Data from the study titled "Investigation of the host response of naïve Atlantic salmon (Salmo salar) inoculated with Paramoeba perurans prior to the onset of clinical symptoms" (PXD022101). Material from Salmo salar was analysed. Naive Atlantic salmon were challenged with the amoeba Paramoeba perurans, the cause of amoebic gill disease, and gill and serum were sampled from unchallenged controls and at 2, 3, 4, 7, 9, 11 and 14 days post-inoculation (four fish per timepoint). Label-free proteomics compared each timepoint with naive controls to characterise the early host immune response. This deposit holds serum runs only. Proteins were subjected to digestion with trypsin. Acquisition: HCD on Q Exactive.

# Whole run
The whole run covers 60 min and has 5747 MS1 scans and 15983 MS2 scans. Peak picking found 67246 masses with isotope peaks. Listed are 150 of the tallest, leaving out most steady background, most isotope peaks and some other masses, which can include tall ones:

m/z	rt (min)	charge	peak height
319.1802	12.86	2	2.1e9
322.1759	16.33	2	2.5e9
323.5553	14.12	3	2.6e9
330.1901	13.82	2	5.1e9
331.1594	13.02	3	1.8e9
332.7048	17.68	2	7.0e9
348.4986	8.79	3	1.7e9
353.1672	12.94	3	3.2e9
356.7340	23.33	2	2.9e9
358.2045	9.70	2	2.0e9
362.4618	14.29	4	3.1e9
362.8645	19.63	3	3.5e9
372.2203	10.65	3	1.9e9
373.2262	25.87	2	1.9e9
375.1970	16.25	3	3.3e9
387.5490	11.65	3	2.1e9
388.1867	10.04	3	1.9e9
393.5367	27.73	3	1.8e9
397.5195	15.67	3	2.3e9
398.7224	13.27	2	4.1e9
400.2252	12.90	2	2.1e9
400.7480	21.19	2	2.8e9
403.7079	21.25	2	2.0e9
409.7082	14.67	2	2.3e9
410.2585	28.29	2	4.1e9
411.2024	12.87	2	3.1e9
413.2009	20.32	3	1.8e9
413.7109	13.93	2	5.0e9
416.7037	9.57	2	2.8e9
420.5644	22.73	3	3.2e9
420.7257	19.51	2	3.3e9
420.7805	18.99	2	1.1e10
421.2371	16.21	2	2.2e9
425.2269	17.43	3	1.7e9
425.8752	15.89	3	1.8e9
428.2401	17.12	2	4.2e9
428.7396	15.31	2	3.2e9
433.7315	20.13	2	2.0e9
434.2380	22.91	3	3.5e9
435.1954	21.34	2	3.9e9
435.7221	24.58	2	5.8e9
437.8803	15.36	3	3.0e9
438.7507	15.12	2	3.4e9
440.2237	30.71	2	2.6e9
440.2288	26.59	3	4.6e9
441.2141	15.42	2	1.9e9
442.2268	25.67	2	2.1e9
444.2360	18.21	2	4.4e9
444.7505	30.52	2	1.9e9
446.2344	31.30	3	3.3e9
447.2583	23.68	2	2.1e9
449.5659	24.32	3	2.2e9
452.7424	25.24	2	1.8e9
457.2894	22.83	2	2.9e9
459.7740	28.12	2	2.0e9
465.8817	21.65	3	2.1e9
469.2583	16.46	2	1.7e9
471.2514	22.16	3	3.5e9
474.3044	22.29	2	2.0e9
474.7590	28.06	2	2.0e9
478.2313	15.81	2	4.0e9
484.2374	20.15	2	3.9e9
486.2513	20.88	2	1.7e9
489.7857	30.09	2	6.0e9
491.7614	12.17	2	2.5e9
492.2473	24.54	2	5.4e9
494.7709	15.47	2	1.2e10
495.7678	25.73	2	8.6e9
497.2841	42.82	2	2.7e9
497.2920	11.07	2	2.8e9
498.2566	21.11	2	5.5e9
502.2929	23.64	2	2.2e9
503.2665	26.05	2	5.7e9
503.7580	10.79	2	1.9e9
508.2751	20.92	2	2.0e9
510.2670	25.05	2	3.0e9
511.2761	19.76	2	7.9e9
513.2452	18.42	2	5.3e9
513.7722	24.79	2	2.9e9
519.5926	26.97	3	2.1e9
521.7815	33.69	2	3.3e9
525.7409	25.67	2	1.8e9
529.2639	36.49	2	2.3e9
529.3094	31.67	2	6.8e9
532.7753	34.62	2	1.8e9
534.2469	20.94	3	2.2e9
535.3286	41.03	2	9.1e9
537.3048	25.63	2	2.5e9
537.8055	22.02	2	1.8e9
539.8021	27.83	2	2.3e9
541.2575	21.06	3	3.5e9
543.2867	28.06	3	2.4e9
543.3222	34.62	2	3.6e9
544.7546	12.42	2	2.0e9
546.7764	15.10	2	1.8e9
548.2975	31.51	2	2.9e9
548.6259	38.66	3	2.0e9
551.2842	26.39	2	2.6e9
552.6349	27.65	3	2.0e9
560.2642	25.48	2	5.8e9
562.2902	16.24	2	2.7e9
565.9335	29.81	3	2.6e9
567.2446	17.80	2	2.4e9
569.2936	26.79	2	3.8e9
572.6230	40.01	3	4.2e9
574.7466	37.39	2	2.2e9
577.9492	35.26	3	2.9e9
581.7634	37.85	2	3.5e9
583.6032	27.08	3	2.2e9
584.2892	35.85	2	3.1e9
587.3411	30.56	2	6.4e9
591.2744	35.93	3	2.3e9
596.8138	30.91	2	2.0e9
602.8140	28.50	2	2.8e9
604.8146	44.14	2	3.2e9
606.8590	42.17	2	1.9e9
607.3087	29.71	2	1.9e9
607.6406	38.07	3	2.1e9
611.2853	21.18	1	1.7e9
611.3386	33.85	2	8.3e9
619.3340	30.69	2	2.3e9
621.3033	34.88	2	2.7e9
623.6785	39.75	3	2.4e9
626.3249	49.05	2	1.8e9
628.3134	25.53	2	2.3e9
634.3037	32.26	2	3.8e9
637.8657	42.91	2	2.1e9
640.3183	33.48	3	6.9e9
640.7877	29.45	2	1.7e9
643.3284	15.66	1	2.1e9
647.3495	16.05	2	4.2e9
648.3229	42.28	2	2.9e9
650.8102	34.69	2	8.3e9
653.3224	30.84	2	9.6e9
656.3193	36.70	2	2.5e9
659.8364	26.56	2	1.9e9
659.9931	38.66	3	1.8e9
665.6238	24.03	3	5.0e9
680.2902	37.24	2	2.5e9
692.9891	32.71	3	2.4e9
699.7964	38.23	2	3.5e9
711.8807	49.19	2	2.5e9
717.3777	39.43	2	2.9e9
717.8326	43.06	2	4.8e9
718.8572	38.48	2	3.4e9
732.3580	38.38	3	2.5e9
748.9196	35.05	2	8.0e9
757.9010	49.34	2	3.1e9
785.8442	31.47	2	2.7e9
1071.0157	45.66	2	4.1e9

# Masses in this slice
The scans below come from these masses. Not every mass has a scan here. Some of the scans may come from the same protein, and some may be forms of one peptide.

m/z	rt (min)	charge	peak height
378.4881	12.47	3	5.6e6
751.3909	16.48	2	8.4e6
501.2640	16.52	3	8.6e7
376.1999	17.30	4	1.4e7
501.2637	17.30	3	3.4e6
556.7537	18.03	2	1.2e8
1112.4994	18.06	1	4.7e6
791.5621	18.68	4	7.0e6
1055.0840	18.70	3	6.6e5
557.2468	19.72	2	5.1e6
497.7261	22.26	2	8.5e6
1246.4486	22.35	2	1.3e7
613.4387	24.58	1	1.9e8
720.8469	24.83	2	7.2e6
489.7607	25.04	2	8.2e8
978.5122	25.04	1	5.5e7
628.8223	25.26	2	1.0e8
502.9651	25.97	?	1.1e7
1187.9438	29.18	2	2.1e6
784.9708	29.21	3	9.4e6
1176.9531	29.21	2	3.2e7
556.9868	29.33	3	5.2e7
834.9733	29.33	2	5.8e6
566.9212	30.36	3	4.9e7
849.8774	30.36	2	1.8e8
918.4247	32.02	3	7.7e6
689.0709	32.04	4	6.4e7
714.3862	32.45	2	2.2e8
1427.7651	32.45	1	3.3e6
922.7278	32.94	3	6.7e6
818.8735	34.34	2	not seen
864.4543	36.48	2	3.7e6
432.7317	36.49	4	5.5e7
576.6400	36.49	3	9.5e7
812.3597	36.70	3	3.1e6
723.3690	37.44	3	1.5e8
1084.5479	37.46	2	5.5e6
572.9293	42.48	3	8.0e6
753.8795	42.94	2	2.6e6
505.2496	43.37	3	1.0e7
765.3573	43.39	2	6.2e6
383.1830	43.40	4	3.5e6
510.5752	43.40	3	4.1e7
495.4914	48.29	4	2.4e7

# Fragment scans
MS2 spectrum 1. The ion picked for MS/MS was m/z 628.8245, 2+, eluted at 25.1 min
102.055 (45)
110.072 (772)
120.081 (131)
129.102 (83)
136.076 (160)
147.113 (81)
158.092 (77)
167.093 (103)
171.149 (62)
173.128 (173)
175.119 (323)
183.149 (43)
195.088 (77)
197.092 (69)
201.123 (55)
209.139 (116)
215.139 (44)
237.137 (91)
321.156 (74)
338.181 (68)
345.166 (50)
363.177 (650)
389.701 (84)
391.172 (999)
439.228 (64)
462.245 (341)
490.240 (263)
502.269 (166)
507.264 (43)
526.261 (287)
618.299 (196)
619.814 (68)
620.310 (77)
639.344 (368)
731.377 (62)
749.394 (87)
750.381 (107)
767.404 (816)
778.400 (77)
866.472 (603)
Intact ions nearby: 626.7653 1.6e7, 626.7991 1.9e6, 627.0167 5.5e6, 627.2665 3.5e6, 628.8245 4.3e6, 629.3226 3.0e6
Assigned peaks:
imm H 110.072
imm Y 136.076
y(1)-NH3+ 158.092
int. GH-CO 167.093
int. LS-CO 173.128
y(1)+ 175.119
int. GH 195.088
b(2)+ 197.092
int. LS 201.123
int. HV-CO 209.139
int. HV 237.137
y(2)-NH3+ 321.156
y(2)+ 338.181
a(4)+ 363.177
b(4)+ 391.172
y(3)+ 439.228
a(5)+ 462.245
b(5)+ 490.240
y(8)++ 502.269
y(4)+ 526.261
b(6)+ 618.299
precursor-H2O++ 619.814
precursor-NH3++ 620.310
y(5)+ 639.344
b(7)+ 731.377
y(6)-H2O+ 749.394
y(6)-NH3+ 750.381
y(6)+ 767.404
y(7)+ 866.472
Peptide candidates:
1. VN[-17.0265]GHVQLSTYR (75%)
2. something unlisted (25%)
Protein: Complement component C9 (c9, A0A1S3LT49), if the peptide is right

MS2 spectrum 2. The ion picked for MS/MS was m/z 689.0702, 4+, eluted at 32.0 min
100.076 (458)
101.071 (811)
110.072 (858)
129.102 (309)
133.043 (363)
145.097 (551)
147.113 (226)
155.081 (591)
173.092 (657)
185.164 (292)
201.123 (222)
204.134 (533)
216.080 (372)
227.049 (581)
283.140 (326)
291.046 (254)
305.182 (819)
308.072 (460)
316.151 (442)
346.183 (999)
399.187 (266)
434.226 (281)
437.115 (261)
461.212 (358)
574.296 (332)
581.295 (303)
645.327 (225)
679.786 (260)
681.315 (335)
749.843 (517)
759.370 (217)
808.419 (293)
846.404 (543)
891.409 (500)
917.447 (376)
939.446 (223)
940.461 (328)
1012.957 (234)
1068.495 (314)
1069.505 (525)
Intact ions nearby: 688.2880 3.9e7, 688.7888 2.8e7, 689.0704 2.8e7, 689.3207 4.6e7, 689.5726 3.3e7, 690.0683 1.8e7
Assigned peaks:
imm Q 101.071
imm H 110.072
a(2)+ 145.097
b(2)-H2O+ 155.081
b(2)+ 173.092
b(3)-H2O+ 283.140
int. SDL 316.151
y(3)+ 346.183
y(4)+ 461.212
y(5)+ 574.296
y(6)+ 645.327
y(13)++ 681.315
y(14)++ 749.843
y(7)+ 759.370
y(8)+ 846.404
y(16)++ 891.409
y(9)+ 917.447
y(18)++ 1012.957
b(10)+ 1069.505
Peptide candidates:
1. ATQSDLIENPWHGYSHASNAIDGNR (99%)
Protein: Uncharacterized protein isoform X1 (LOC106581124, A0ABM3DIW4)
Likely also present: C[+57.0215]M[+15.9949]EMNLFETGK, charge 2, m/z 688.29; its peaks: y(1)+ 147.113, y(2)+ 204.134, y(3)+ 305.182, b(2)+ 308.072, y(4)+ 434.226, b(3)+ 437.115, y(5)+ 581.295, y(7)+ 808.419

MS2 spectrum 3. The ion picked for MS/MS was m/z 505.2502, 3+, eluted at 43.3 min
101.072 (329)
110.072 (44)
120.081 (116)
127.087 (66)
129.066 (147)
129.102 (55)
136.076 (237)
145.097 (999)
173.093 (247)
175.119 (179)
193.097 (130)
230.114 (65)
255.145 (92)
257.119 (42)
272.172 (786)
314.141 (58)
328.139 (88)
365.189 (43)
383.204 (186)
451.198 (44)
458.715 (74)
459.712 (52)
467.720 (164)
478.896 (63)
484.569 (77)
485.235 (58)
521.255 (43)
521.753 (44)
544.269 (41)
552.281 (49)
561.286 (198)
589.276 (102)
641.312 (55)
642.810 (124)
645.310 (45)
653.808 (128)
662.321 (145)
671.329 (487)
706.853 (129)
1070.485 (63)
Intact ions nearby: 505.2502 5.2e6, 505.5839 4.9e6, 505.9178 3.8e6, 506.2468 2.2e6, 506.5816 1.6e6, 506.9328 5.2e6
Assigned peaks:
int. AG-CO 101.072
int. AG 129.066
imm Y 136.076
a(2)+ 145.097
b(2)+ 173.093
y(1)+ 175.119
b(3)+ 230.114
y(2)-NH3+ 255.145
y(2)+ 272.172
y(8)-NH3++ 467.720
y(10)-H2O++ 552.281
y(10)++ 561.286
y(12)++ 671.329
y(13)++ 706.853
Peptide candidates:
1. TAGYGINILGMEPR + a sodium ion in place of a proton (+21.982 Da) (site open) (40%)
2. something unlisted (60%)
Protein: Complement component C9 (c9, A0A1S3LT49), if the peptide is right

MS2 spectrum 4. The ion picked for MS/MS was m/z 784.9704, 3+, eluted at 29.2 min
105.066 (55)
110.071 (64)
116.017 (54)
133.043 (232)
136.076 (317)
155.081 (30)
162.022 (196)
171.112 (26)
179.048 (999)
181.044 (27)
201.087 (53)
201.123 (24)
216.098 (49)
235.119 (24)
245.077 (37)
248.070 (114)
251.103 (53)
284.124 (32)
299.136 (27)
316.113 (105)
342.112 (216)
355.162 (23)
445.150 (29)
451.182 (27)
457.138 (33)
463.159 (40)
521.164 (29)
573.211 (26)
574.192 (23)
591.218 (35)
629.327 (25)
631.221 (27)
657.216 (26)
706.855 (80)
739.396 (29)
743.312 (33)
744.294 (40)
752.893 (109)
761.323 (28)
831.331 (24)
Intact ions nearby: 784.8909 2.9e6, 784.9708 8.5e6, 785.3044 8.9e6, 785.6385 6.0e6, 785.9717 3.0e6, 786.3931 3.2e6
Assigned peaks:
imm C(cam) 133.043
imm Y 136.076
int. GL 171.112
y(1)+ 179.048
int. AE 201.087
int. LS 201.123
int. NT 216.098
int. ED 245.077
b(2)+ 248.070
int. AED 316.113
y(2)+ 342.112
b(4)-H2O+ 445.150
y(3)+ 457.138
b(4)+ 463.159
b(5)-H2O+ 573.211
b(5)-NH3+ 574.192
b(5)+ 591.218
y(5)+ 657.216
b(7)-H2O+ 743.312
b(7)-NH3+ 744.294
b(7)+ 761.323
b(8)-NH3+ 831.331
Peptide candidates:
1. SC[+57.0215]NTQGLSGATC[+57.0215]SGDTVAEDYC[+57.0215] (90%)
Protein: Complement component C9 (c9, A0A1S3LT49)

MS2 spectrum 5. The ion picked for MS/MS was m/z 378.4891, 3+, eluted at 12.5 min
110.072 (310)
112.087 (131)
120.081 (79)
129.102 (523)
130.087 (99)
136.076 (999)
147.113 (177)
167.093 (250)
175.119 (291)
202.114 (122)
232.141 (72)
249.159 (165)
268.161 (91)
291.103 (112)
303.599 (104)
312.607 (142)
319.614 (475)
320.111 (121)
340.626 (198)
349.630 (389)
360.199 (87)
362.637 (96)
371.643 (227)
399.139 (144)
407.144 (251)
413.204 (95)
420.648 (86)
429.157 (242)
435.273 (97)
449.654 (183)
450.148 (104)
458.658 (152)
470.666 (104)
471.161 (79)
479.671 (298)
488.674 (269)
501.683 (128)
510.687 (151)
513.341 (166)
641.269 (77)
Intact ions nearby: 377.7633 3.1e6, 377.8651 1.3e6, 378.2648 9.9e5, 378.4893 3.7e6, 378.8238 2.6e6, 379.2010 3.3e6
Assigned peaks:
imm R-NH3 112.087
imm Y 136.076
y(1)+ 175.119
y(2)+ 232.141
a(2)+ 249.159
y(5)-NH3++ 312.607
y(3)+ 360.199
y(6)-H2O++ 362.637
y(6)++ 371.643
y(7)++ 429.157
y(8)-H2O++ 501.683
y(8)++ 510.687
Peptide candidates:
1. LYDTNEQGR, carrying a calcium ion in place of two protons (+37.947 Da) at an undetermined site (90%)
Protein: Complement component C9 (c9, A0A1S3LT49)

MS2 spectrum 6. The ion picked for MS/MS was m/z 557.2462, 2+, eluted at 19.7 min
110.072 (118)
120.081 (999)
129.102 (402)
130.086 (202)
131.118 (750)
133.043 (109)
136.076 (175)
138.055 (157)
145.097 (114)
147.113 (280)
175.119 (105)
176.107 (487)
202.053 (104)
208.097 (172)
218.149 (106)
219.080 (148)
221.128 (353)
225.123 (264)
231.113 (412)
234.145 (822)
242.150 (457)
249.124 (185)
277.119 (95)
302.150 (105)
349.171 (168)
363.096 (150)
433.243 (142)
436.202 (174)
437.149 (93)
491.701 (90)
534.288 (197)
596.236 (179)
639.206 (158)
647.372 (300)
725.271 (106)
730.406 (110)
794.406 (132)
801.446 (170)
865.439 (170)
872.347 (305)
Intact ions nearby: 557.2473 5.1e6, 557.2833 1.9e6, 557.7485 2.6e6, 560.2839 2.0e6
Assigned peaks:
imm F 120.081
y(1)-H2O+ 129.102
y(1)-NH3+ 130.086
imm C(cam) 133.043
y(1)+ 147.113
b(2)-NH3+ 225.123
y(2)+ 234.145
b(2)+ 242.150
int. FE-CO 249.124
int. FE 277.119
y(3)+ 349.171
int. C[+57.0215]SN[+0.9840] 363.096
y(4)+ 436.202
int. FEC[+57.0215] 437.149
y(8)-H2O++ 491.701
y(5)+ 596.236
y(6)+ 725.271
y(7)+ 872.347
Peptide candidates:
1. LQFEC[+57.0215]SN[+0.9840]SK (99%)
Protein: Complement factor H (cfhl5, A0ABM3CBB4)

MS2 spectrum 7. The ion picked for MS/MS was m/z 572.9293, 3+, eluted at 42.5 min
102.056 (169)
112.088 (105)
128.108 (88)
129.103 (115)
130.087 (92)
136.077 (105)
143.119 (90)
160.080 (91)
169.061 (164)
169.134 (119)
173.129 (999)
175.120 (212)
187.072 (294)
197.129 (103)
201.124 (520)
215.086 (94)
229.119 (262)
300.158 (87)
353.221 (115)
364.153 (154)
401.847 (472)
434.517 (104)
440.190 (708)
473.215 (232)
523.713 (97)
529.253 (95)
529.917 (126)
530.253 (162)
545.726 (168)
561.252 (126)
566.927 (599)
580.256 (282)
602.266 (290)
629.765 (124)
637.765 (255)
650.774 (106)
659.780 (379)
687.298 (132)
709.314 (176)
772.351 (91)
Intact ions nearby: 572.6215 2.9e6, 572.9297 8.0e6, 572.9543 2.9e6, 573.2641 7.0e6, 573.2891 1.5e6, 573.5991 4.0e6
Assigned peaks: nothing assigned
Peptide candidates: unassigned

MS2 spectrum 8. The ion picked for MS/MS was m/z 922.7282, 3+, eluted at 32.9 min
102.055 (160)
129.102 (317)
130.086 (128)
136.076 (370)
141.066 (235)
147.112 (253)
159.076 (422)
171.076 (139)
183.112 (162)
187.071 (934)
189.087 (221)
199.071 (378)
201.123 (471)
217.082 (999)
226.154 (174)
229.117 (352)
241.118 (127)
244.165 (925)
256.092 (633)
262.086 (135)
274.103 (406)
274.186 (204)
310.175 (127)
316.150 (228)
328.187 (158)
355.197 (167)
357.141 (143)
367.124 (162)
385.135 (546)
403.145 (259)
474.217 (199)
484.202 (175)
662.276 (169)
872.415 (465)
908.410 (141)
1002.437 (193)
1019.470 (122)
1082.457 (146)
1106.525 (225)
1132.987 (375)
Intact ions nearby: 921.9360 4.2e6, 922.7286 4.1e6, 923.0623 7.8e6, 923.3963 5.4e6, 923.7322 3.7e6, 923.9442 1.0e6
Assigned peaks:
imm E 102.055
y(1)-H2O+ 129.102
y(1)-NH3+ 130.086
y(1)+ 147.112
a(2)+ 159.076
int. ST-H2O 171.076
int. VT-H2O 183.112
b(2)+ 187.071
int. ST 189.087
int. ES-H2O 199.071
int. VT 201.123
int. ES 217.082
y(2)-H2O+ 226.154
int. EV 229.117
y(2)+ 244.165
b(3)-H2O+ 256.092
int. TC[+57.0215] 262.086
b(3)+ 274.103
int. SEV 316.150
y(3)-H2O+ 355.197
b(4)-H2O+ 385.135
b(4)+ 403.145
b(5)-H2O+ 484.202
y(5)+ 662.276
y(7)+ 872.415
y(15)++ 908.410
y(17)++ 1002.437
y(8)+ 1019.470
y(18)++ 1082.457
y(9)+ 1106.525
b(20)++ 1132.987
Peptide candidates:
1. GESEVTC[+57.0215]STNGQWSHSFPIC[+57.0215]EEPK (99%)
Protein: Complement factor H (cfhl5, A0ABM3CBB4)

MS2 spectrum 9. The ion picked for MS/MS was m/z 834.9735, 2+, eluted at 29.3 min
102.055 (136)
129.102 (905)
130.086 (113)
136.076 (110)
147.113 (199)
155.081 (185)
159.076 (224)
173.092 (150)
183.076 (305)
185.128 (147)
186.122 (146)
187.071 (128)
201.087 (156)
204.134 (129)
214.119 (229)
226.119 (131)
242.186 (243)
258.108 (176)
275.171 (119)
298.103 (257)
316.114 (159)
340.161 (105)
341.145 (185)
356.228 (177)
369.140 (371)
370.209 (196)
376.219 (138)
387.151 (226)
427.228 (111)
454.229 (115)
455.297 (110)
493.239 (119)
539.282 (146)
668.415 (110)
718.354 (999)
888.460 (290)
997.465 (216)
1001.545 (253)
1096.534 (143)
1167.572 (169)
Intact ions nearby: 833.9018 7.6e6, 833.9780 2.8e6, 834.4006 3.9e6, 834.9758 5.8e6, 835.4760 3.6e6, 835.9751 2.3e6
Assigned peaks:
y(1)-H2O+ 129.102
y(1)-NH3+ 130.086
y(1)+ 147.113
b(2)+ 242.186
int. PQN 340.161
b(3)+ 356.228
int. NVNV 427.228
b(4)+ 455.297
y(4)+ 493.239
b(6)+ 668.415
y(6)+ 718.354
y(8)+ 888.460
y(9)+ 1001.545
Peptide candidates:
1. IKNVNVIGIPQNTMK (99%)
Protein: Complement factor H (cfhl5, A0ABM3CBB4)
Likely also present: EADAIAVDGGEVYTAGK, charge 2, m/z 833.40; its peaks: b(2)+ 201.087, y(2)+ 204.134, y(3)+ 275.171, b(3)+ 316.114, y(4)+ 376.219, b(4)+ 387.151, y(5)+ 539.282

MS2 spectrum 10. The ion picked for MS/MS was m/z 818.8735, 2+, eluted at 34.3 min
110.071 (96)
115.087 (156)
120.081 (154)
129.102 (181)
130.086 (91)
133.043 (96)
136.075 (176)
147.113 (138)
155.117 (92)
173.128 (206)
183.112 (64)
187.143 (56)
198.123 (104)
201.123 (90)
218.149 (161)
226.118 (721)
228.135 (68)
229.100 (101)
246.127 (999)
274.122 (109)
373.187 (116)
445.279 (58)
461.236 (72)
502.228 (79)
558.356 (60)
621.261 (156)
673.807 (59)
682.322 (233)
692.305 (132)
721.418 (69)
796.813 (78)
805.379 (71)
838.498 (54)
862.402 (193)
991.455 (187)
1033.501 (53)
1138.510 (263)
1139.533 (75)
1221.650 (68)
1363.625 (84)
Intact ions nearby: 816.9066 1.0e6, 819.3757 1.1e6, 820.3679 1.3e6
Assigned peaks:
imm F 120.081
y(1)-H2O+ 129.102
y(1)-NH3+ 130.086
a(1)+ 133.043
y(1)+ 147.113
int. PQ-CO 198.123
y(2)-NH3+ 201.123
y(2)+ 218.149
int. PQ 226.118
a(2)+ 246.127
b(2)+ 274.122
int. PQF 373.187
y(4)+ 461.236
int. PQFE 502.228
y(5)+ 621.261
y(12)-NH3++ 673.807
y(12)++ 682.322
y(6)+ 692.305
y(7)+ 805.379
y(8)+ 862.402
y(9)+ 991.455
y(10)+ 1138.510
y(12)+ 1363.625
Peptide candidates:
1. C[+57.0215]LPQFEGLAC[+57.0215]QDAK (99%)
Protein: Complement component C9 (c9, A0A1S3LT49)

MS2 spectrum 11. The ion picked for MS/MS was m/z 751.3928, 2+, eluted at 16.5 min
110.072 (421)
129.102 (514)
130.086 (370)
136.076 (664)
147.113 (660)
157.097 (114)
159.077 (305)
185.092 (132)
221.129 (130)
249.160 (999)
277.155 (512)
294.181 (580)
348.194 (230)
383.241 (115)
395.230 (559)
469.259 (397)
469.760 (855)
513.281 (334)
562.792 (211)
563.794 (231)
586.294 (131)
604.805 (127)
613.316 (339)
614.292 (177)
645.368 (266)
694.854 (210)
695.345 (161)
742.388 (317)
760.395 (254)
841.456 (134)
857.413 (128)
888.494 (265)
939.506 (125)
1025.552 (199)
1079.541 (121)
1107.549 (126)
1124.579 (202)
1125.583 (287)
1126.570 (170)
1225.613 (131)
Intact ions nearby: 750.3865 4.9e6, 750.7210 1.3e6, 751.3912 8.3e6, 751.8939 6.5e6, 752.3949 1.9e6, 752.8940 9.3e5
Assigned peaks:
imm H 110.072
y(1)-H2O+ 129.102
y(1)-NH3+ 130.086
imm Y 136.076
y(1)+ 147.113
a(2)+ 249.160
b(2)+ 277.155
y(2)+ 294.181
b(3)+ 348.194
y(3)+ 395.230
y(8)++ 513.281
a(5)+ 586.294
b(10)++ 604.805
y(10)++ 613.316
b(5)+ 614.292
y(5)+ 645.368
y(11)++ 694.854
b(6)+ 742.388
y(6)+ 760.395
b(7)+ 857.413
y(7)+ 888.494
y(8)+ 1025.552
b(9)+ 1107.549
y(10)+ 1225.613
Peptide candidates:
1. LYAEHKDHITFK (99%)
Protein: Complement factor H (cfhl5, A0ABM3CBB4)

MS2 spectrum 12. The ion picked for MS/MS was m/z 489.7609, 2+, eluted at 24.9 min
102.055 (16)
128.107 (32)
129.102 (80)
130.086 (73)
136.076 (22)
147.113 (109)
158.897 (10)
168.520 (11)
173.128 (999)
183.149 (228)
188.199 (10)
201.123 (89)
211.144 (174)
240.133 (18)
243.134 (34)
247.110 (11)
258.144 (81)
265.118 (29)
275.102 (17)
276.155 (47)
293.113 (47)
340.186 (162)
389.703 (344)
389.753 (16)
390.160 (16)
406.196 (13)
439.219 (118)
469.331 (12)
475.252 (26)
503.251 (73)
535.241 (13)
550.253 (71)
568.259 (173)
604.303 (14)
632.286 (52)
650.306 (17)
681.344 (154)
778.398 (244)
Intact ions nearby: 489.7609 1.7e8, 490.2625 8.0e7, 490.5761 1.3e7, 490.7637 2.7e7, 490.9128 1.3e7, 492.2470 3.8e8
Assigned peaks:
imm E 102.055
y(1)-H2O+ 129.102
y(1)-NH3+ 130.086
imm Y 136.076
y(1)+ 147.113
a(2)+ 173.128
int. LP-CO 183.149
b(2)+ 201.123
int. LP 211.144
int. LE 243.134
y(2)-H2O+ 258.144
int. EY-CO 265.118
int. EY-H2O 275.102
y(2)+ 276.155
int. EY 293.113
int. PLE 340.186
y(6)++ 389.703
int. LEY 406.196
y(3)+ 439.219
int. PLEY 503.251
int. LEYE 535.241
y(4)-H2O+ 550.253
y(4)+ 568.259
y(5)+ 681.344
y(6)+ 778.398
Peptide candidates:
1. SLPLEYEK (99%)
Protein: Complement component C9 (c9, A0A1S3LT49)

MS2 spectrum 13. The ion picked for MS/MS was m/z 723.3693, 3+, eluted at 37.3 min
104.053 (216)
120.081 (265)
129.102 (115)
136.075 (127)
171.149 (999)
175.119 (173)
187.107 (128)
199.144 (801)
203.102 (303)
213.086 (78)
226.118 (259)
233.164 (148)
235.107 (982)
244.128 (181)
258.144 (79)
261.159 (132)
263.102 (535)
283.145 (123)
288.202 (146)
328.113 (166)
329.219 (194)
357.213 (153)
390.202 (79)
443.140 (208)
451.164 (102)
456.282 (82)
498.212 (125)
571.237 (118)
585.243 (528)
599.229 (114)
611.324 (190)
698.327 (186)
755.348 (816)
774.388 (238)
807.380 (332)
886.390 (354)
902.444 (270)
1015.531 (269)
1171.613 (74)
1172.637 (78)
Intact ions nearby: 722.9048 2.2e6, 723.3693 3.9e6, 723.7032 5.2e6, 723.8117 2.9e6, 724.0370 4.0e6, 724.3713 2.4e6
Assigned peaks:
imm Y 136.075
a(2)+ 171.149
y(1)+ 175.119
b(2)+ 199.144
int. VSG-H2O 226.118
int. VSG 244.128
int. SGL 258.144
y(2)+ 288.202
int. PDD 328.113
int. VSGL 357.213
int. PDDD 443.140
int. PDDDGV 599.229
y(5)+ 611.324
y(6)+ 774.388
y(14)++ 807.380
y(7)+ 902.444
y(8)+ 1015.531
y(10)+ 1171.613
Peptide candidates:
1. VVVSGLPDDDGVIQYGHELR (90%)
Protein: Complement factor H (cfhl5, A0ABM3CBB4)

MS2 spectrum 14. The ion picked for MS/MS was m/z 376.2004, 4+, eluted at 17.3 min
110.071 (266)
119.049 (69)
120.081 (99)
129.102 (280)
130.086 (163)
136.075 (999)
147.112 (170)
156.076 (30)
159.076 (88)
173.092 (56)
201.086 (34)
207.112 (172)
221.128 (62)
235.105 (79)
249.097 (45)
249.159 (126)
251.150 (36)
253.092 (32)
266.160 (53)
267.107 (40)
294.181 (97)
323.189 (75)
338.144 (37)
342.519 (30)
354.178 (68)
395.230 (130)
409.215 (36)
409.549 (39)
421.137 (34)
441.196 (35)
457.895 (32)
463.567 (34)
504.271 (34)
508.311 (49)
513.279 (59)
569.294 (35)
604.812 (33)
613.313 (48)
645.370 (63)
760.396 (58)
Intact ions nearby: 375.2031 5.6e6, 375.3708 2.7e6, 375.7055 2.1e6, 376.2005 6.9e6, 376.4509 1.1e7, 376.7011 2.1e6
Same neutral mass as scan 11, in a different charge state. The peaks in common include that scan's y(1)+, y(2)+, y(3)+, y(5)+, y(6)+, y(8)++ and y(10)++.
Assigned peaks:
imm H 110.071
imm F 120.081
y(1)-H2O+ 129.102
y(1)-NH3+ 130.086
imm Y 136.075
y(1)+ 147.112
int. AE-CO 173.092
int. AE 201.086
int. YA-CO 207.112
int. YA 235.105
int. EH-H2O 249.097
a(2)+ 249.159
int. HI 251.150
int. DH 253.092
int. HK 266.160
int. EH 267.107
y(2)+ 294.181
y(5)++ 323.189
int. AEH 338.144
y(8)+++ 342.519
y(3)+ 395.230
y(10)+++ 409.215
y(10)+++ iso1 409.549
y(11)+++ 463.567
y(8)-H2O++ 504.271
y(4)+ 508.311
y(8)++ 513.279
y(10)++ 613.313
y(5)+ 645.370
y(6)+ 760.396
Peptide candidates:
1. LYAEHKDHITFK (99%)
Protein: Complement factor H (cfhl5, A0ABM3CBB4)

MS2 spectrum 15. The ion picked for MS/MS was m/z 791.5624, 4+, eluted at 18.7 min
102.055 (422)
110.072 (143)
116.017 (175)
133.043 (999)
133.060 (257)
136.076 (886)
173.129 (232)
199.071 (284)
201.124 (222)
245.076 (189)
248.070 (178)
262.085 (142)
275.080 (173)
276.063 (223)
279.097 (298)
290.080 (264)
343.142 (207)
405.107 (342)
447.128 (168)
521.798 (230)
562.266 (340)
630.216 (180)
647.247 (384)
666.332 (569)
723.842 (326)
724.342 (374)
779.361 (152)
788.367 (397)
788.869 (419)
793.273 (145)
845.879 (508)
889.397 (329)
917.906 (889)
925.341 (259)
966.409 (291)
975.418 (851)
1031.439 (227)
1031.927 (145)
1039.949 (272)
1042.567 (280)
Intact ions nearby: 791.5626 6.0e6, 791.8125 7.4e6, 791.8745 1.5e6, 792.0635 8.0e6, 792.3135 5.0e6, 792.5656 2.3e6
Assigned peaks:
imm E 102.055
imm C(cam) 133.043
imm Y 136.076
a(2)+ 173.129
b(2)+ 201.124
int. ED 245.076
int. SC[+57.0215] 248.070
int. C[+57.0215]E-CO 262.085
int. C[+57.0215]N 275.080
int. DC[+57.0215] 276.063
int. DY 279.097
int. C[+57.0215]E 290.080
b(3)-H2O+ 343.142
int. DC[+57.0215]E 405.107
int. C[+57.0215]NGD 447.128
y(9)++ 521.798
y(5)+ 562.266
b(6)-NH3+ 630.216
b(6)+ 647.247
y(11)++ 666.332
y(12)++ 723.842
y(12)++ iso1 724.342
y(13)-H2O++ 779.361
y(13)++ 788.367
y(13)++ iso1 788.869
b(7)-NH3+ 793.273
y(14)++ 845.879
y(15)++ 889.397
y(16)++ 917.906
b(8)+ 925.341
y(17)-H2O++ 966.409
y(17)++ 975.418
y(18)-NH3++ 1031.439
y(18)++ 1039.949
Peptide candidates:
1. LSC[+57.0215]NGDYDC[+57.0215]EDGSDEDC[+57.0215]EPVRKPC[+57.0215]GTK (99%)
Protein: Complement component C9 (c9, A0A1S3LT49)

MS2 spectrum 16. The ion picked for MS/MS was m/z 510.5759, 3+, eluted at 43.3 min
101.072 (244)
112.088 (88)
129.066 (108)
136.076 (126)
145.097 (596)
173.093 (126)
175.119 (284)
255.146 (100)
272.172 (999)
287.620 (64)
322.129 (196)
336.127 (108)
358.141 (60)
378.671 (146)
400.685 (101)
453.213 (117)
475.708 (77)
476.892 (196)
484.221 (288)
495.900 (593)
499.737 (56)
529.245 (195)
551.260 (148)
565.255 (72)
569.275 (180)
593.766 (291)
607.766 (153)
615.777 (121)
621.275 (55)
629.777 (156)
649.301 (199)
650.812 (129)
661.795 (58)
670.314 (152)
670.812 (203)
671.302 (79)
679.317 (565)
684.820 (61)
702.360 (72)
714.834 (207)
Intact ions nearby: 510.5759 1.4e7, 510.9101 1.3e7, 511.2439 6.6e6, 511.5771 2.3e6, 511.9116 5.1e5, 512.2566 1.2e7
Assigned peaks:
int. AG-CO 101.072
imm R-NH3 112.088
int. AG 129.066
imm Y 136.076
a(2)+ 145.097
b(2)+ 173.093
y(1)+ 175.119
y(2)-NH3+ 255.146
y(2)+ 272.172
y(12)+++ 453.213
y(8)-NH3++ 475.708
y(13)+++ 476.892
y(8)++ 484.221
y(10)++ 569.275
y(11)++ 650.812
y(12)-H2O++ 670.314
y(12)-NH3++ 670.812
y(12)++ 679.317
y(13)++ 714.834
Peptide candidates:
1. TAGYGINILGMEPR plus a potassium ion in place of a proton (+37.956 Da), site not determined (90%)
Protein: Complement component C9 (c9, A0A1S3LT49)

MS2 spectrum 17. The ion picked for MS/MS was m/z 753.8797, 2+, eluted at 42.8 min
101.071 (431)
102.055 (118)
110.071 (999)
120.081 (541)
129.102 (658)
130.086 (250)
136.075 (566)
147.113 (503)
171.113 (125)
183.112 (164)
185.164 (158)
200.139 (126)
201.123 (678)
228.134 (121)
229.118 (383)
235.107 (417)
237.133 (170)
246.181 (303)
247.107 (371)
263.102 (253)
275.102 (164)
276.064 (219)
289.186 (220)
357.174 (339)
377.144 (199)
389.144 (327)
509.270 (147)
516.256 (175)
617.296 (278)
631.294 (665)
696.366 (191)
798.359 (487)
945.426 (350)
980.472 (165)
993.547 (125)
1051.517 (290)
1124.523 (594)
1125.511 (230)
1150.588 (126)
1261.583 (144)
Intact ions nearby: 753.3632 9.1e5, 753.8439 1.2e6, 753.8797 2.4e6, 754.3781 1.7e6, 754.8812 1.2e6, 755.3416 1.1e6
Assigned peaks:
imm Q 101.071
imm E 102.055
imm H 110.071
imm F 120.081
y(1)-H2O+ 129.102
y(1)-NH3+ 130.086
y(1)+ 147.113
int. VA 171.113
int. QV-CO 200.139
a(2)+ 201.123
int. QV 228.134
b(2)+ 229.118
int. HV 237.133
y(2)+ 246.181
b(3)+ 357.174
b(5)-H2O+ 509.270
b(11)++ 631.294
y(12)++ 696.366
y(8)+ 980.472
y(9)+ 1051.517
b(10)+ 1124.523
y(10)+ 1150.588
b(11)+ 1261.583
Peptide candidates:
1. DLQVAGEFLEHVK with a sodium ion in place of a proton (+21.982 Da); the site is not settled (90%)
Protein: Complement component C9 (c9, A0A1S3LT49)

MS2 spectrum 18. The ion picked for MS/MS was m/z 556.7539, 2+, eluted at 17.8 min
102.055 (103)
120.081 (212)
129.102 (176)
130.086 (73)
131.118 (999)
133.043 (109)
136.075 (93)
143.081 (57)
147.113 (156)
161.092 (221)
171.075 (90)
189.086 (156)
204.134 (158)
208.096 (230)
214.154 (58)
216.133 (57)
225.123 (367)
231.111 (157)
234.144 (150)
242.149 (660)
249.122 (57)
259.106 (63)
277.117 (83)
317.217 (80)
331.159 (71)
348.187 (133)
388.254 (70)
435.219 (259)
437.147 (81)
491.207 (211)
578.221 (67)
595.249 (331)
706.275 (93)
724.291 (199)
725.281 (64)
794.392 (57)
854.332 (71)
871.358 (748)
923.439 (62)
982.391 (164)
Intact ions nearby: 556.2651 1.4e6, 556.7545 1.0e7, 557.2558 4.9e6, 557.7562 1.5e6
Against scan 6, the neutral mass is about 0.98 Da lighter. Recurring here: scan 6's b(2)+, y(1)+ and y(2)+. Shifted by that mass: that scan's y(3)+ to 348.187, y(4)+ to 435.219, y(5)+ to 595.249, y(6)+ to 724.291, y(7)+ to 871.358.
Assigned peaks:
imm E 102.055
imm F 120.081
y(1)-H2O+ 129.102
y(1)-NH3+ 130.086
imm C(cam) 133.043
y(1)+ 147.113
a(2)+ 214.154
y(2)-H2O+ 216.133
b(2)-NH3+ 225.123
y(2)+ 234.144
b(2)+ 242.149
int. FE-CO 249.122
int. FE-H2O 259.106
int. FE 277.117
y(3)-NH3+ 331.159
y(3)+ 348.187
y(4)+ 435.219
int. FEC[+57.0215] 437.147
y(8)-H2O++ 491.207
y(5)-NH3+ 578.221
y(5)+ 595.249
y(6)-H2O+ 706.275
y(6)+ 724.291
y(7)-NH3+ 854.332
y(7)+ 871.358
y(8)-NH3+ 982.391
Peptide candidates:
1. LQFEC[+57.0215]SNSK (99%)
Protein: Complement factor H (cfhl5, A0ABM3CBB4)

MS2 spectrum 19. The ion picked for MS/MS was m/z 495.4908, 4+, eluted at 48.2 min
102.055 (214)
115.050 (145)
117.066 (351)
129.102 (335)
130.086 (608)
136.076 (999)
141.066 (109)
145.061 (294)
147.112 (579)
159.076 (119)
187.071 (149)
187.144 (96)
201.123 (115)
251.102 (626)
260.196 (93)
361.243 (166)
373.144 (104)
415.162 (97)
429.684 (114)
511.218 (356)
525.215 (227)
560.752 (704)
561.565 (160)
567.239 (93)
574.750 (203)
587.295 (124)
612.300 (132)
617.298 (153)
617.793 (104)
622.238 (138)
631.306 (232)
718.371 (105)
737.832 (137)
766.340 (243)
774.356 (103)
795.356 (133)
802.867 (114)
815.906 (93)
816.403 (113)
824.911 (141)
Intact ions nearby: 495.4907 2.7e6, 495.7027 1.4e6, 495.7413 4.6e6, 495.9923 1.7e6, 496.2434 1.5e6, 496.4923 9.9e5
Assigned peaks:
imm E 102.055
a(2)+ 117.066
y(1)-H2O+ 129.102
y(1)-NH3+ 130.086
imm Y 136.076
b(2)+ 145.061
y(1)+ 147.112
y(2)+ 260.196
y(3)+ 361.243
b(6)+ 622.238
y(13)-H2O++ 815.906
y(13)-NH3++ 816.403
y(13)++ 824.911
Peptide candidates:
1. SGGEYQLIYVLNQDTIK + a calcium ion in place of two protons (+37.947 Da) (site open) (40%)
2. something unlisted (60%)
Protein: Complement component C9 (c9, A0A1S3LT49), if the peptide is right

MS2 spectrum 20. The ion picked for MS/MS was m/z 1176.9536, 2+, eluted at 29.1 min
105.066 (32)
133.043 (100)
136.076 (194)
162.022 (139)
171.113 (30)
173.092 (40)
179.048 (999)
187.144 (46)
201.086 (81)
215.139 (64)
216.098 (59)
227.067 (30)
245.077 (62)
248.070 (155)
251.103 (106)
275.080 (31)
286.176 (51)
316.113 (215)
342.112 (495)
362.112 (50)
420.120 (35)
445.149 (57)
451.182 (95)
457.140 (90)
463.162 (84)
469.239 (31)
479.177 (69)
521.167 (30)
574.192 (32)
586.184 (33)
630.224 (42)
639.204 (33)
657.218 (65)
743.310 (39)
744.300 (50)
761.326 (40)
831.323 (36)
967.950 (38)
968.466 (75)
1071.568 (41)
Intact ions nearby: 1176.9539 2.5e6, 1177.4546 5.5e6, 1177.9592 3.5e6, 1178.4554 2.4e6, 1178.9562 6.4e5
Same neutral mass as scan 4, in a different charge state and at about the same time. Shared peaks include that scan's b(2)+, b(4)+, b(7)+, y(1)+, y(2)+, y(3)+ and y(5)+.
Assigned peaks:
imm C(cam) 133.043
imm Y 136.076
int. GL 171.113
int. AT 173.092
y(1)+ 179.048
int. AE 201.086
int. NT 216.098
int. ED-H2O 227.067
int. ED 245.077
b(2)+ 248.070
int. C[+57.0215]N 275.080
int. AED 316.113
y(2)+ 342.112
b(3)+ 362.112
int. C[+57.0215]SGD 420.120
b(4)-H2O+ 445.149
y(3)+ 457.140
b(4)+ 463.162
int. AEDY 479.177
b(5)-NH3+ 574.192
y(4)+ 586.184
b(6)-H2O+ 630.224
y(5)-H2O+ 639.204
y(5)+ 657.218
b(7)-H2O+ 743.310
b(7)-NH3+ 744.300
b(7)+ 761.326
b(8)-NH3+ 831.323
Peptide candidates:
1. SC[+57.0215]NTQGLSGATC[+57.0215]SGDTVAEDYC[+57.0215] (90%)
Protein: Complement component C9 (c9, A0A1S3LT49)

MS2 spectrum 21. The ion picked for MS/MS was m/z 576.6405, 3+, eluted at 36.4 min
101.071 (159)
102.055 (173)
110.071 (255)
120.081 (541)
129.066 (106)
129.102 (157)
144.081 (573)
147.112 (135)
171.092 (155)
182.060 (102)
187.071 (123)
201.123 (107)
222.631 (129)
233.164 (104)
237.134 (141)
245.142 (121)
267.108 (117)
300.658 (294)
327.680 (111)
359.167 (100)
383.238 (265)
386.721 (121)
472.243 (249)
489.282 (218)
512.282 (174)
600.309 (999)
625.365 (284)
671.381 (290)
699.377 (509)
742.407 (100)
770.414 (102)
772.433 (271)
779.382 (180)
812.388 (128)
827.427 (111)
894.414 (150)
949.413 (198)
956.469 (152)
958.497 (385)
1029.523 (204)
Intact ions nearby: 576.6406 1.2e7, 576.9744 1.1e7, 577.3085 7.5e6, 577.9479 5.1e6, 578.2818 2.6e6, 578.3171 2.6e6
Assigned peaks:
imm Q 101.071
imm E 102.055
imm H 110.071
imm F 120.081
int. AG 129.066
y(1)-H2O+ 129.102
y(1)+ 147.112
int. GE 187.071
int. HV 237.134
int. EH 267.108
b(5)++ 300.658
b(3)+ 359.167
y(3)+ 383.238
y(6)++ 386.721
y(4)+ 512.282
b(5)+ 600.309
y(5)+ 625.365
a(6)+ 671.381
b(6)+ 699.377
b(7)+ 770.414
y(6)+ 772.433
b(9)+ 956.469
y(8)+ 958.497
Peptide candidates:
1. SRDLQVAGEFLEHVK (99%)
Protein: Complement component C9 (c9, A0A1S3LT49)

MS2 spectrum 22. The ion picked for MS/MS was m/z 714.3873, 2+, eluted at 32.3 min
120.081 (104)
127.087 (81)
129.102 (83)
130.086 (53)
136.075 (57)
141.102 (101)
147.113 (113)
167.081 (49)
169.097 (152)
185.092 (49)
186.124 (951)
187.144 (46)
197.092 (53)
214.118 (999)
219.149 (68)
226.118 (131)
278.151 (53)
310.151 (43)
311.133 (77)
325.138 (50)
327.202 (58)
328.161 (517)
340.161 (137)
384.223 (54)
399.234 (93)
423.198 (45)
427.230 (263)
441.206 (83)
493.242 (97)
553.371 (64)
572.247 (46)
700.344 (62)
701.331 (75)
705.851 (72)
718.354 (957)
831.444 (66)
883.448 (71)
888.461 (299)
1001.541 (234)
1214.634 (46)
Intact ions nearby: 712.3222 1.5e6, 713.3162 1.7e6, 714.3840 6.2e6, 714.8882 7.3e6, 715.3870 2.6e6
Against scan 9, this peptide measures about 241.17 Da lighter. Recurring here: scan 9's y(1)+, y(4)+, y(6)+, y(8)+ and y(9)+. Moved by the same mass: that scan's b(4)+ to 214.118 (b(2)+ here).
Assigned peaks:
y(1)-H2O+ 129.102
y(1)-NH3+ 130.086
y(1)+ 147.113
a(2)+ 186.124
b(2)-NH3+ 197.092
b(2)+ 214.118
int. PQ 226.118
y(2)+ 278.151
b(3)-H2O+ 310.151
b(3)-NH3+ 311.133
int. NVI 327.202
b(3)+ 328.161
int. PQN 340.161
int. NVIG 384.223
a(4)+ 399.234
b(4)+ 427.230
int. PQNT 441.206
y(4)+ 493.242
int. PQNTM 572.247
y(6)-H2O+ 700.344
y(6)-NH3+ 701.331
y(6)+ 718.354
y(7)+ 831.444
y(8)+ 888.461
y(9)+ 1001.541
Peptide candidates:
1. NVNVIGIPQNTMK (99%)
Protein: Complement factor H (cfhl5, A0ABM3CBB4)

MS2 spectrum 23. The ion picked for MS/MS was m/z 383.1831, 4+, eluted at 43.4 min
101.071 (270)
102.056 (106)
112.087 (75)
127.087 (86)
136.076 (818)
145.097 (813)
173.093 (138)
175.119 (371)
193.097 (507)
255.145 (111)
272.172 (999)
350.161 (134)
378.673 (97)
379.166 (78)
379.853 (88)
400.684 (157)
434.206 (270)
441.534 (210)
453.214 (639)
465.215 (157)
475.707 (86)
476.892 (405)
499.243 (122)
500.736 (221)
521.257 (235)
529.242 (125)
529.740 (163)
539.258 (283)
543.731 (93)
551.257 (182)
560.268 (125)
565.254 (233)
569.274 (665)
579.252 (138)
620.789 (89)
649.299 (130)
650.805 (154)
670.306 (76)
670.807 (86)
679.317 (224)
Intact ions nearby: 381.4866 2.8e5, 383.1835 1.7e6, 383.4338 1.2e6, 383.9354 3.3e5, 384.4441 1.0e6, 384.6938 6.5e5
Assigned peaks:
imm R-NH3 112.087
imm Y 136.076
a(2)+ 145.097
b(2)+ 173.093
y(1)+ 175.119
y(2)-NH3+ 255.145
y(2)+ 272.172
y(8)-NH3++ 475.707
y(10)-H2O++ 560.268
y(10)++ 569.274
y(11)++ 650.805
y(12)-H2O++ 670.306
y(12)-NH3++ 670.807
y(12)++ 679.317
Peptide candidates:
1. TAGYGINILGMEPR with a calcium ion in place of two protons (+37.947 Da); the site is not settled (40%)
2. something unlisted (60%)
Protein: Complement component C9 (c9, A0A1S3LT49), if the peptide is right

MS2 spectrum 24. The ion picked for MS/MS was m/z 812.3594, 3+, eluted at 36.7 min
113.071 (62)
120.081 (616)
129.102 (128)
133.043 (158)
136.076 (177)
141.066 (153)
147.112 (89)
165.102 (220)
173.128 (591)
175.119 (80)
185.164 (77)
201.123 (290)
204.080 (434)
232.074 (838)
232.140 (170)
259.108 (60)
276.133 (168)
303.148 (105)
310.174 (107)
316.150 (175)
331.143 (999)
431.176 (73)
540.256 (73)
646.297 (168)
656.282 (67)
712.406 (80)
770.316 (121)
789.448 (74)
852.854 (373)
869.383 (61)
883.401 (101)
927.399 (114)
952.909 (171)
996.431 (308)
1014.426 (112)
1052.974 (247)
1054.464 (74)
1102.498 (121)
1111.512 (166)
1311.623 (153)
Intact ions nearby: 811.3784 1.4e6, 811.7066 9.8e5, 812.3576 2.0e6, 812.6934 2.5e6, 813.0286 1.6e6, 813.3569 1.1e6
Assigned peaks:
imm F 120.081
a(1)+ 133.043
int. IS-CO 173.128
y(1)+ 175.119
int. IS 201.123
a(2)+ 204.080
b(2)+ 232.074
y(2)+ 232.140
int. FQ 276.133
a(3)+ 303.148
b(3)+ 331.143
y(16)++ 852.854
y(18)++ 952.909
y(19)++ 996.431
y(20)++ 1052.974
y(21)++ 1102.498
Peptide candidates:
1. C[+57.0215]AVISSIPAGTSSTFQC[+57.0215]PGMEGR + a sodium ion in place of a proton (+21.982 Da) (site open) (40%)
2. something unlisted (60%)
Protein: Uncharacterized protein isoform X1 (LOC106581124, A0ABM3DIW4), if the peptide is right

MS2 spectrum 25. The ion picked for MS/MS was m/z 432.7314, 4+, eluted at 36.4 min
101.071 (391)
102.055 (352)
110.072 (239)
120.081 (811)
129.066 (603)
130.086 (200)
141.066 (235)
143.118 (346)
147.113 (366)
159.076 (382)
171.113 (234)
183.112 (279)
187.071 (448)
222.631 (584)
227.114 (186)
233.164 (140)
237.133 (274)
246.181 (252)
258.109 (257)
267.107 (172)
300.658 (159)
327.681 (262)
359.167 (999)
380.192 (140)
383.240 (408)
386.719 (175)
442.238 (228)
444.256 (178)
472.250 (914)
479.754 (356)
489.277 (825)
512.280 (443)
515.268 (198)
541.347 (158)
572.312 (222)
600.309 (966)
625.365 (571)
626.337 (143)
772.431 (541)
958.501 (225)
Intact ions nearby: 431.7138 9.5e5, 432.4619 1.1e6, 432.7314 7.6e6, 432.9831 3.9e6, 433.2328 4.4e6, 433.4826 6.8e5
Same neutral mass as scan 21, at another charge and at about the same time. The peaks in common include scan 21's b(5)++, y(1)+, y(3)+, y(4)+, y(5)+, y(6)+, y(6)++ and y(8)+.
Assigned peaks:
imm Q 101.071
imm E 102.055
imm H 110.072
imm F 120.081
int. AG 129.066
y(1)-NH3+ 130.086
int. VA-CO 143.118
y(1)+ 147.113
int. GE-CO 159.076
int. VA 171.113
int. GE 187.071
b(2)-NH3+ 227.114
int. HV 237.133
y(2)+ 246.181
int. AGE 258.109
int. EH 267.107
b(5)++ 300.658
b(3)+ 359.167
int. LEH 380.192
y(3)+ 383.240
y(6)++ 386.719
y(7)-H2O++ 442.238
a(4)+ 444.256
b(4)+ 472.250
y(8)++ 479.754
y(4)+ 512.280
y(9)++ 515.268
a(5)+ 572.312
b(5)+ 600.309
y(5)+ 625.365
y(6)+ 772.431
y(8)+ 958.501
Peptide candidates:
1. SRDLQVAGEFLEHVK (99%)
Protein: Complement component C9 (c9, A0A1S3LT49)

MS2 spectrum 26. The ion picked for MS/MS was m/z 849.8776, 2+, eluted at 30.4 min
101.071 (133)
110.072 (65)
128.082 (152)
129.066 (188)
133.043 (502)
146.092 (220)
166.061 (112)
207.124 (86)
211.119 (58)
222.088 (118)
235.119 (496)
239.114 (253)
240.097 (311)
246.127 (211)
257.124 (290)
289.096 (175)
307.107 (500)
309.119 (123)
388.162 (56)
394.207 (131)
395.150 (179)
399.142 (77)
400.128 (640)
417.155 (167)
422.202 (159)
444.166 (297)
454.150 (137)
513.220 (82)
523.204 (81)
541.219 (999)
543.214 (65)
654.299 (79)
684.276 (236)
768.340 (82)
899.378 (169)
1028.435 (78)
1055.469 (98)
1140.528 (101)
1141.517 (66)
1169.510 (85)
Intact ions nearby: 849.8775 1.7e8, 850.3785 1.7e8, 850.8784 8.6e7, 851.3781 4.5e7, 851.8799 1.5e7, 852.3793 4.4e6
Assigned peaks:
a(1)+ 101.071
imm H 110.072
y(1)-H2O+ 129.066
imm C(cam) 133.043
int. PH-CO 207.124
int. PH 235.119
b(2)-H2O+ 239.114
b(2)-NH3+ 240.097
b(2)+ 257.124
y(2)-H2O+ 289.096
y(2)+ 307.107
int. C[+57.0215]IN 388.162
int. PHC[+57.0215] 395.150
b(3)-H2O+ 399.142
b(3)-NH3+ 400.128
b(3)+ 417.155
y(3)+ 444.166
b(4)-NH3+ 513.220
y(4)-H2O+ 523.204
y(4)+ 541.219
y(5)+ 654.299
b(6)-NH3+ 684.276
y(6)+ 768.340
y(7)+ 899.378
b(9)-NH3+ 1028.435
y(9)+ 1055.469
b(10)-H2O+ 1140.528
b(10)-NH3+ 1141.517
y(10)+ 1169.510
Peptide candidates:
1. QQC[+57.0215]INGVMNLPHC[+57.0215]Q (99%)
Protein: Complement factor H (cfhl5, A0ABM3CBB4)

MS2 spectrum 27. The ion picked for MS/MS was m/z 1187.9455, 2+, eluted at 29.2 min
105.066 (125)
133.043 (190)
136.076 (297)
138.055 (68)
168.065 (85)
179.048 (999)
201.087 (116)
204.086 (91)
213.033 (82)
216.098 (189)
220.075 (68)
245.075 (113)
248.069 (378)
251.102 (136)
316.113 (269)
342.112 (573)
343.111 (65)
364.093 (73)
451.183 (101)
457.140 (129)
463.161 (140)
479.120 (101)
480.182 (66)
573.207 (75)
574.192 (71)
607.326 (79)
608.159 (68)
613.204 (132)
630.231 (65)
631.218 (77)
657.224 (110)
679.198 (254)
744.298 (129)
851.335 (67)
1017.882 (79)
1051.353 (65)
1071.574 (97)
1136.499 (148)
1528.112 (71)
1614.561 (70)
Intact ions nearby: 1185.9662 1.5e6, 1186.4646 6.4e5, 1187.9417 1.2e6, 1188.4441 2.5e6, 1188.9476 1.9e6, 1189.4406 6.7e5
Assigned peaks:
imm C(cam) 133.043
imm Y 136.076
y(1)+ 179.048
int. NT 216.098
a(2)+ 220.075
b(2)+ 248.069
y(2)+ 342.112
y(3)+ 457.140
b(4)+ 463.161
b(5)-H2O+ 573.207
b(5)-NH3+ 574.192
y(4)+ 608.159
b(6)-H2O+ 630.231
b(6)-NH3+ 631.218
y(5)+ 679.198
b(7)-NH3+ 744.298
y(9)+ 1051.353
y(15)+ 1614.561
Peptide candidates:
1. SC[+57.0215]NTQGLSGATC[+57.0215]SGDTVAEDYC[+57.0215] with a sodium ion in place of a proton (+21.982 Da) (unlocalised) (40%)
2. something unlisted (60%)
Protein: Complement component C9 (c9, A0A1S3LT49), if the peptide is right

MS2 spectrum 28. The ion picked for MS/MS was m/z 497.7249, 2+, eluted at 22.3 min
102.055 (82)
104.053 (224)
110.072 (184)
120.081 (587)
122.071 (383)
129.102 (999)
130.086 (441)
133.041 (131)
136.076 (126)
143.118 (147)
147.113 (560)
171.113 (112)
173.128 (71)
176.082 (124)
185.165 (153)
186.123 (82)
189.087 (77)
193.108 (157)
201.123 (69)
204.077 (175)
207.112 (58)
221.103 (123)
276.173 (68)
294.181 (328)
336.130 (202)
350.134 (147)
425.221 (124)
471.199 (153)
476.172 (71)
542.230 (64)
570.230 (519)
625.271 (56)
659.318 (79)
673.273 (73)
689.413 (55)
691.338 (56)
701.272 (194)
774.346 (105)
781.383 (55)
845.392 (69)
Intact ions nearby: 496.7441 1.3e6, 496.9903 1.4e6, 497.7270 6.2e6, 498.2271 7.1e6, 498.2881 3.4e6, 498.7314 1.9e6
Assigned peaks: nothing assigned
Peptide candidates: unidentified

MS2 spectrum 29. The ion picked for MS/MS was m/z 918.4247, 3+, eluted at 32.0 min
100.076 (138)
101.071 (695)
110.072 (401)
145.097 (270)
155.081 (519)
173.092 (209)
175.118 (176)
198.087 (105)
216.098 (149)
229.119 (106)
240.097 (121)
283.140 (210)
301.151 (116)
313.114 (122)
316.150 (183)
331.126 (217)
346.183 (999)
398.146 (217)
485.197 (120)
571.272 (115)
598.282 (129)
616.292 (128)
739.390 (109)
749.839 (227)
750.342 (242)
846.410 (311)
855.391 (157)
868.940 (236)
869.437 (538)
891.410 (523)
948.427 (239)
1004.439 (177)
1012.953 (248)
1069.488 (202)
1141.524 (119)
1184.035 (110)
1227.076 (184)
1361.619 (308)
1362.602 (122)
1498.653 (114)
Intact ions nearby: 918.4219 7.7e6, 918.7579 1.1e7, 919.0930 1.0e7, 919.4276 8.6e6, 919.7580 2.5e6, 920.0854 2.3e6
The same neutral mass as scan 2, at another charge and at about the same time. The peaks in common include that scan's b(2)+, y(3)+, y(8)+, y(14)++, y(16)++ and y(18)++.
Assigned peaks:
imm Q 101.071
imm H 110.072
a(2)+ 145.097
b(2)-H2O+ 155.081
b(2)+ 173.092
y(1)+ 175.118
int. QS-H2O 198.087
int. QS 216.098
int. DL 229.119
b(3)-H2O+ 283.140
b(3)+ 301.151
int. QSD-H2O 313.114
int. SDL 316.150
int. QSD 331.126
y(3)+ 346.183
b(5)-H2O+ 485.197
y(11)++ 571.272
b(6)-H2O+ 598.282
b(6)+ 616.292
y(14)++ 749.839
y(14)++ iso1 750.342
y(8)+ 846.410
y(16)++ 891.410
y(17)++ 948.427
y(18)-NH3++ 1004.439
y(18)++ 1012.953
y(19)++ 1069.488
y(11)+ 1141.524
y(22)++ 1227.076
y(13)+ 1361.619
y(14)+ 1498.653
Peptide candidates:
1. ATQSDLIENPWHGYSHASNAIDGNR (99%)
Protein: Uncharacterized protein isoform X1 (LOC106581124, A0ABM3DIW4)

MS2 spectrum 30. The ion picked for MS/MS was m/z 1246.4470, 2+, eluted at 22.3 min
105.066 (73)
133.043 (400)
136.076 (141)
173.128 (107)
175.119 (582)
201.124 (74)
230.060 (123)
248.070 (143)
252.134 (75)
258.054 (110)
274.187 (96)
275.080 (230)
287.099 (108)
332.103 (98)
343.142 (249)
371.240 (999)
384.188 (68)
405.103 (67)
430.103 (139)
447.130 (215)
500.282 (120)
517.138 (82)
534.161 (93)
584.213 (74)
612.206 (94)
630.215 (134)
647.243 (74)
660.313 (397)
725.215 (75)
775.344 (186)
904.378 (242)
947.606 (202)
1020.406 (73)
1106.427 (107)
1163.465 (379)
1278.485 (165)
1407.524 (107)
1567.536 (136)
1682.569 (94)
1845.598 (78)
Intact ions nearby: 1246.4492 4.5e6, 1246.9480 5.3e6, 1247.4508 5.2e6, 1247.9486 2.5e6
Assigned peaks:
imm C(cam) 133.043
imm Y 136.076
a(2)+ 173.128
y(1)+ 175.119
b(2)+ 201.124
int. SC[+57.0215]-H2O 230.060
int. SC[+57.0215] 248.070
y(2)+ 274.187
int. C[+57.0215]N 275.080
int. NGD 287.099
int. C[+57.0215]NG 332.103
b(3)-H2O+ 343.142
y(3)+ 371.240
int. C[+57.0215]NGD 447.130
y(4)+ 500.282
b(6)-NH3+ 630.215
b(6)+ 647.243
y(5)+ 660.313
y(6)+ 775.344
y(7)+ 904.378
y(9)+ 1106.427
y(10)+ 1163.465
y(11)+ 1278.485
y(12)+ 1407.524
y(13)+ 1567.536
y(14)+ 1682.569
Peptide candidates:
1. LSC[+57.0215]NGDYDC[+57.0215]EDGSDEDC[+57.0215]EPVR (99%)
Protein: Complement component C9 (c9, A0A1S3LT49)

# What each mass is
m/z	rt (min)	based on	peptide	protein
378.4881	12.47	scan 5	LYDTNEQGR, carrying a calcium ion in place of two protons (+37.947 Da) at an undetermined site	Complement component C9 (A0A1S3LT49)
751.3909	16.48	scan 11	LYAEHKDHITFK	cfhl5
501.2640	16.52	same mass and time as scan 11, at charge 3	LYAEHKDHITFK	cfhl5
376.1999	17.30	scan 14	LYAEHKDHITFK	cfhl5
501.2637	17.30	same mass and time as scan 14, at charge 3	LYAEHKDHITFK	cfhl5
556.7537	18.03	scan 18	LQFEC[+57.0215]SNSK	cfhl5
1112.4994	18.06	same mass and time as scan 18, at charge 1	LQFEC[+57.0215]SNSK	cfhl5
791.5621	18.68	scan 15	LSC[+57.0215]NGDYDC[+57.0215]EDGSDEDC[+57.0215]EPVRKPC[+57.0215]GTK	Complement component C9 (A0A1S3LT49)
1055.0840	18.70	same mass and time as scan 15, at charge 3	LSC[+57.0215]NGDYDC[+57.0215]EDGSDEDC[+57.0215]EPVRKPC[+57.0215]GTK	Complement component C9 (A0A1S3LT49)
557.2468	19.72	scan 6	LQFEC[+57.0215]SN[+0.9840]SK	cfhl5
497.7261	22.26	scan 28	unassigned	-
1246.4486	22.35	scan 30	LSC[+57.0215]NGDYDC[+57.0215]EDGSDEDC[+57.0215]EPVR	Complement component C9 (A0A1S3LT49)
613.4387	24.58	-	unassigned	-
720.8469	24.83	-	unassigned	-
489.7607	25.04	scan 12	SLPLEYEK	Complement component C9 (A0A1S3LT49)
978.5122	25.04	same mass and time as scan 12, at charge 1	SLPLEYEK	Complement component C9 (A0A1S3LT49)
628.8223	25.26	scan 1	VN[-17.0265]GHVQLSTYR (uncertain)	Complement component C9 (A0A1S3LT49), if the peptide is right
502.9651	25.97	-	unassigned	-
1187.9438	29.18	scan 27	SC[+57.0215]NTQGLSGATC[+57.0215]SGDTVAEDYC[+57.0215], carrying a sodium ion in place of a proton (+21.982 Da) at an undetermined site (only a guess)	Complement component C9 (A0A1S3LT49), if the peptide is right
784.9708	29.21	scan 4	SC[+57.0215]NTQGLSGATC[+57.0215]SGDTVAEDYC[+57.0215]	Complement component C9 (A0A1S3LT49)
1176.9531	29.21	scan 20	SC[+57.0215]NTQGLSGATC[+57.0215]SGDTVAEDYC[+57.0215]	Complement component C9 (A0A1S3LT49)
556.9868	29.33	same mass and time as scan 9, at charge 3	IKNVNVIGIPQNTMK	cfhl5
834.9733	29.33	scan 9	IKNVNVIGIPQNTMK	cfhl5
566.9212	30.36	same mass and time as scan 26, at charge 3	QQC[+57.0215]INGVMNLPHC[+57.0215]Q	cfhl5
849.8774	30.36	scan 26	QQC[+57.0215]INGVMNLPHC[+57.0215]Q	cfhl5
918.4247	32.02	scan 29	ATQSDLIENPWHGYSHASNAIDGNR	Uncharacterized protein isoform X1 (A0ABM3DIW4)
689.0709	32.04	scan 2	ATQSDLIENPWHGYSHASNAIDGNR	Uncharacterized protein isoform X1 (A0ABM3DIW4)
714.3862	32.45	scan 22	NVNVIGIPQNTMK	cfhl5
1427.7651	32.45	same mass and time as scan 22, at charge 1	NVNVIGIPQNTMK	cfhl5
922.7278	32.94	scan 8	GESEVTC[+57.0215]STNGQWSHSFPIC[+57.0215]EEPK	cfhl5
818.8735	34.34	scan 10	C[+57.0215]LPQFEGLAC[+57.0215]QDAK	Complement component C9 (A0A1S3LT49)
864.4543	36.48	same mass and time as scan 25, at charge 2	SRDLQVAGEFLEHVK	Complement component C9 (A0A1S3LT49)
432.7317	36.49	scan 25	SRDLQVAGEFLEHVK	Complement component C9 (A0A1S3LT49)
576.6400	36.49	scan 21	SRDLQVAGEFLEHVK	Complement component C9 (A0A1S3LT49)
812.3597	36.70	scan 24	C[+57.0215]AVISSIPAGTSSTFQC[+57.0215]PGMEGR + a sodium ion in place of a proton (+21.982 Da) (site open) (only a guess)	Uncharacterized protein isoform X1 (A0ABM3DIW4), if the peptide is right
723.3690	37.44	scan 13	VVVSGLPDDDGVIQYGHELR	cfhl5
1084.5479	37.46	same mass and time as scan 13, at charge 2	VVVSGLPDDDGVIQYGHELR	cfhl5
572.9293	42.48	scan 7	unassigned	-
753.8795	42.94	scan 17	DLQVAGEFLEHVK plus a sodium ion in place of a proton (+21.982 Da), site not determined	Complement component C9 (A0A1S3LT49)
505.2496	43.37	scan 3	TAGYGINILGMEPR with a sodium ion in place of a proton (+21.982 Da) (unlocalised) (only a guess)	Complement component C9 (A0A1S3LT49), if the peptide is right
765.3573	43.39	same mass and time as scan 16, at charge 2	TAGYGINILGMEPR, carrying a potassium ion in place of a proton (+37.956 Da) at an undetermined site	Complement component C9 (A0A1S3LT49)
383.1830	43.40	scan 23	TAGYGINILGMEPR + a calcium ion in place of two protons (+37.947 Da) (site open) (only a guess)	Complement component C9 (A0A1S3LT49), if the peptide is right
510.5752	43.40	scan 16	TAGYGINILGMEPR plus a potassium ion in place of a proton (+37.956 Da), site not determined	Complement component C9 (A0A1S3LT49)
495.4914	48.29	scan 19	SGGEYQLIYVLNQDTIK with a calcium ion in place of two protons (+37.947 Da); the site is not settled (only a guess)	Complement component C9 (A0A1S3LT49), if the peptide is right

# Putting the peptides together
- Scans 4, 5, 10, 12, 15, 16, 17, 20, 21, 25 and 30: 9 peptides of Complement component C9 (c9, A0A1S3LT49). These scans cover residues 124-173, 308-330, 529-542 and 581-602 of its 602 residues. Scans 1, 3, 19, 23 and 27 may belong here too.
- Scans 6, 8, 9, 11, 13, 14, 18, 22 and 26: 7 peptides of Complement factor H (cfhl5, A0ABM3CBB4). These scans cover residues 173-192, 234-248, 253-261, 266-289, 375-386 and 402-415 of its 415 residues.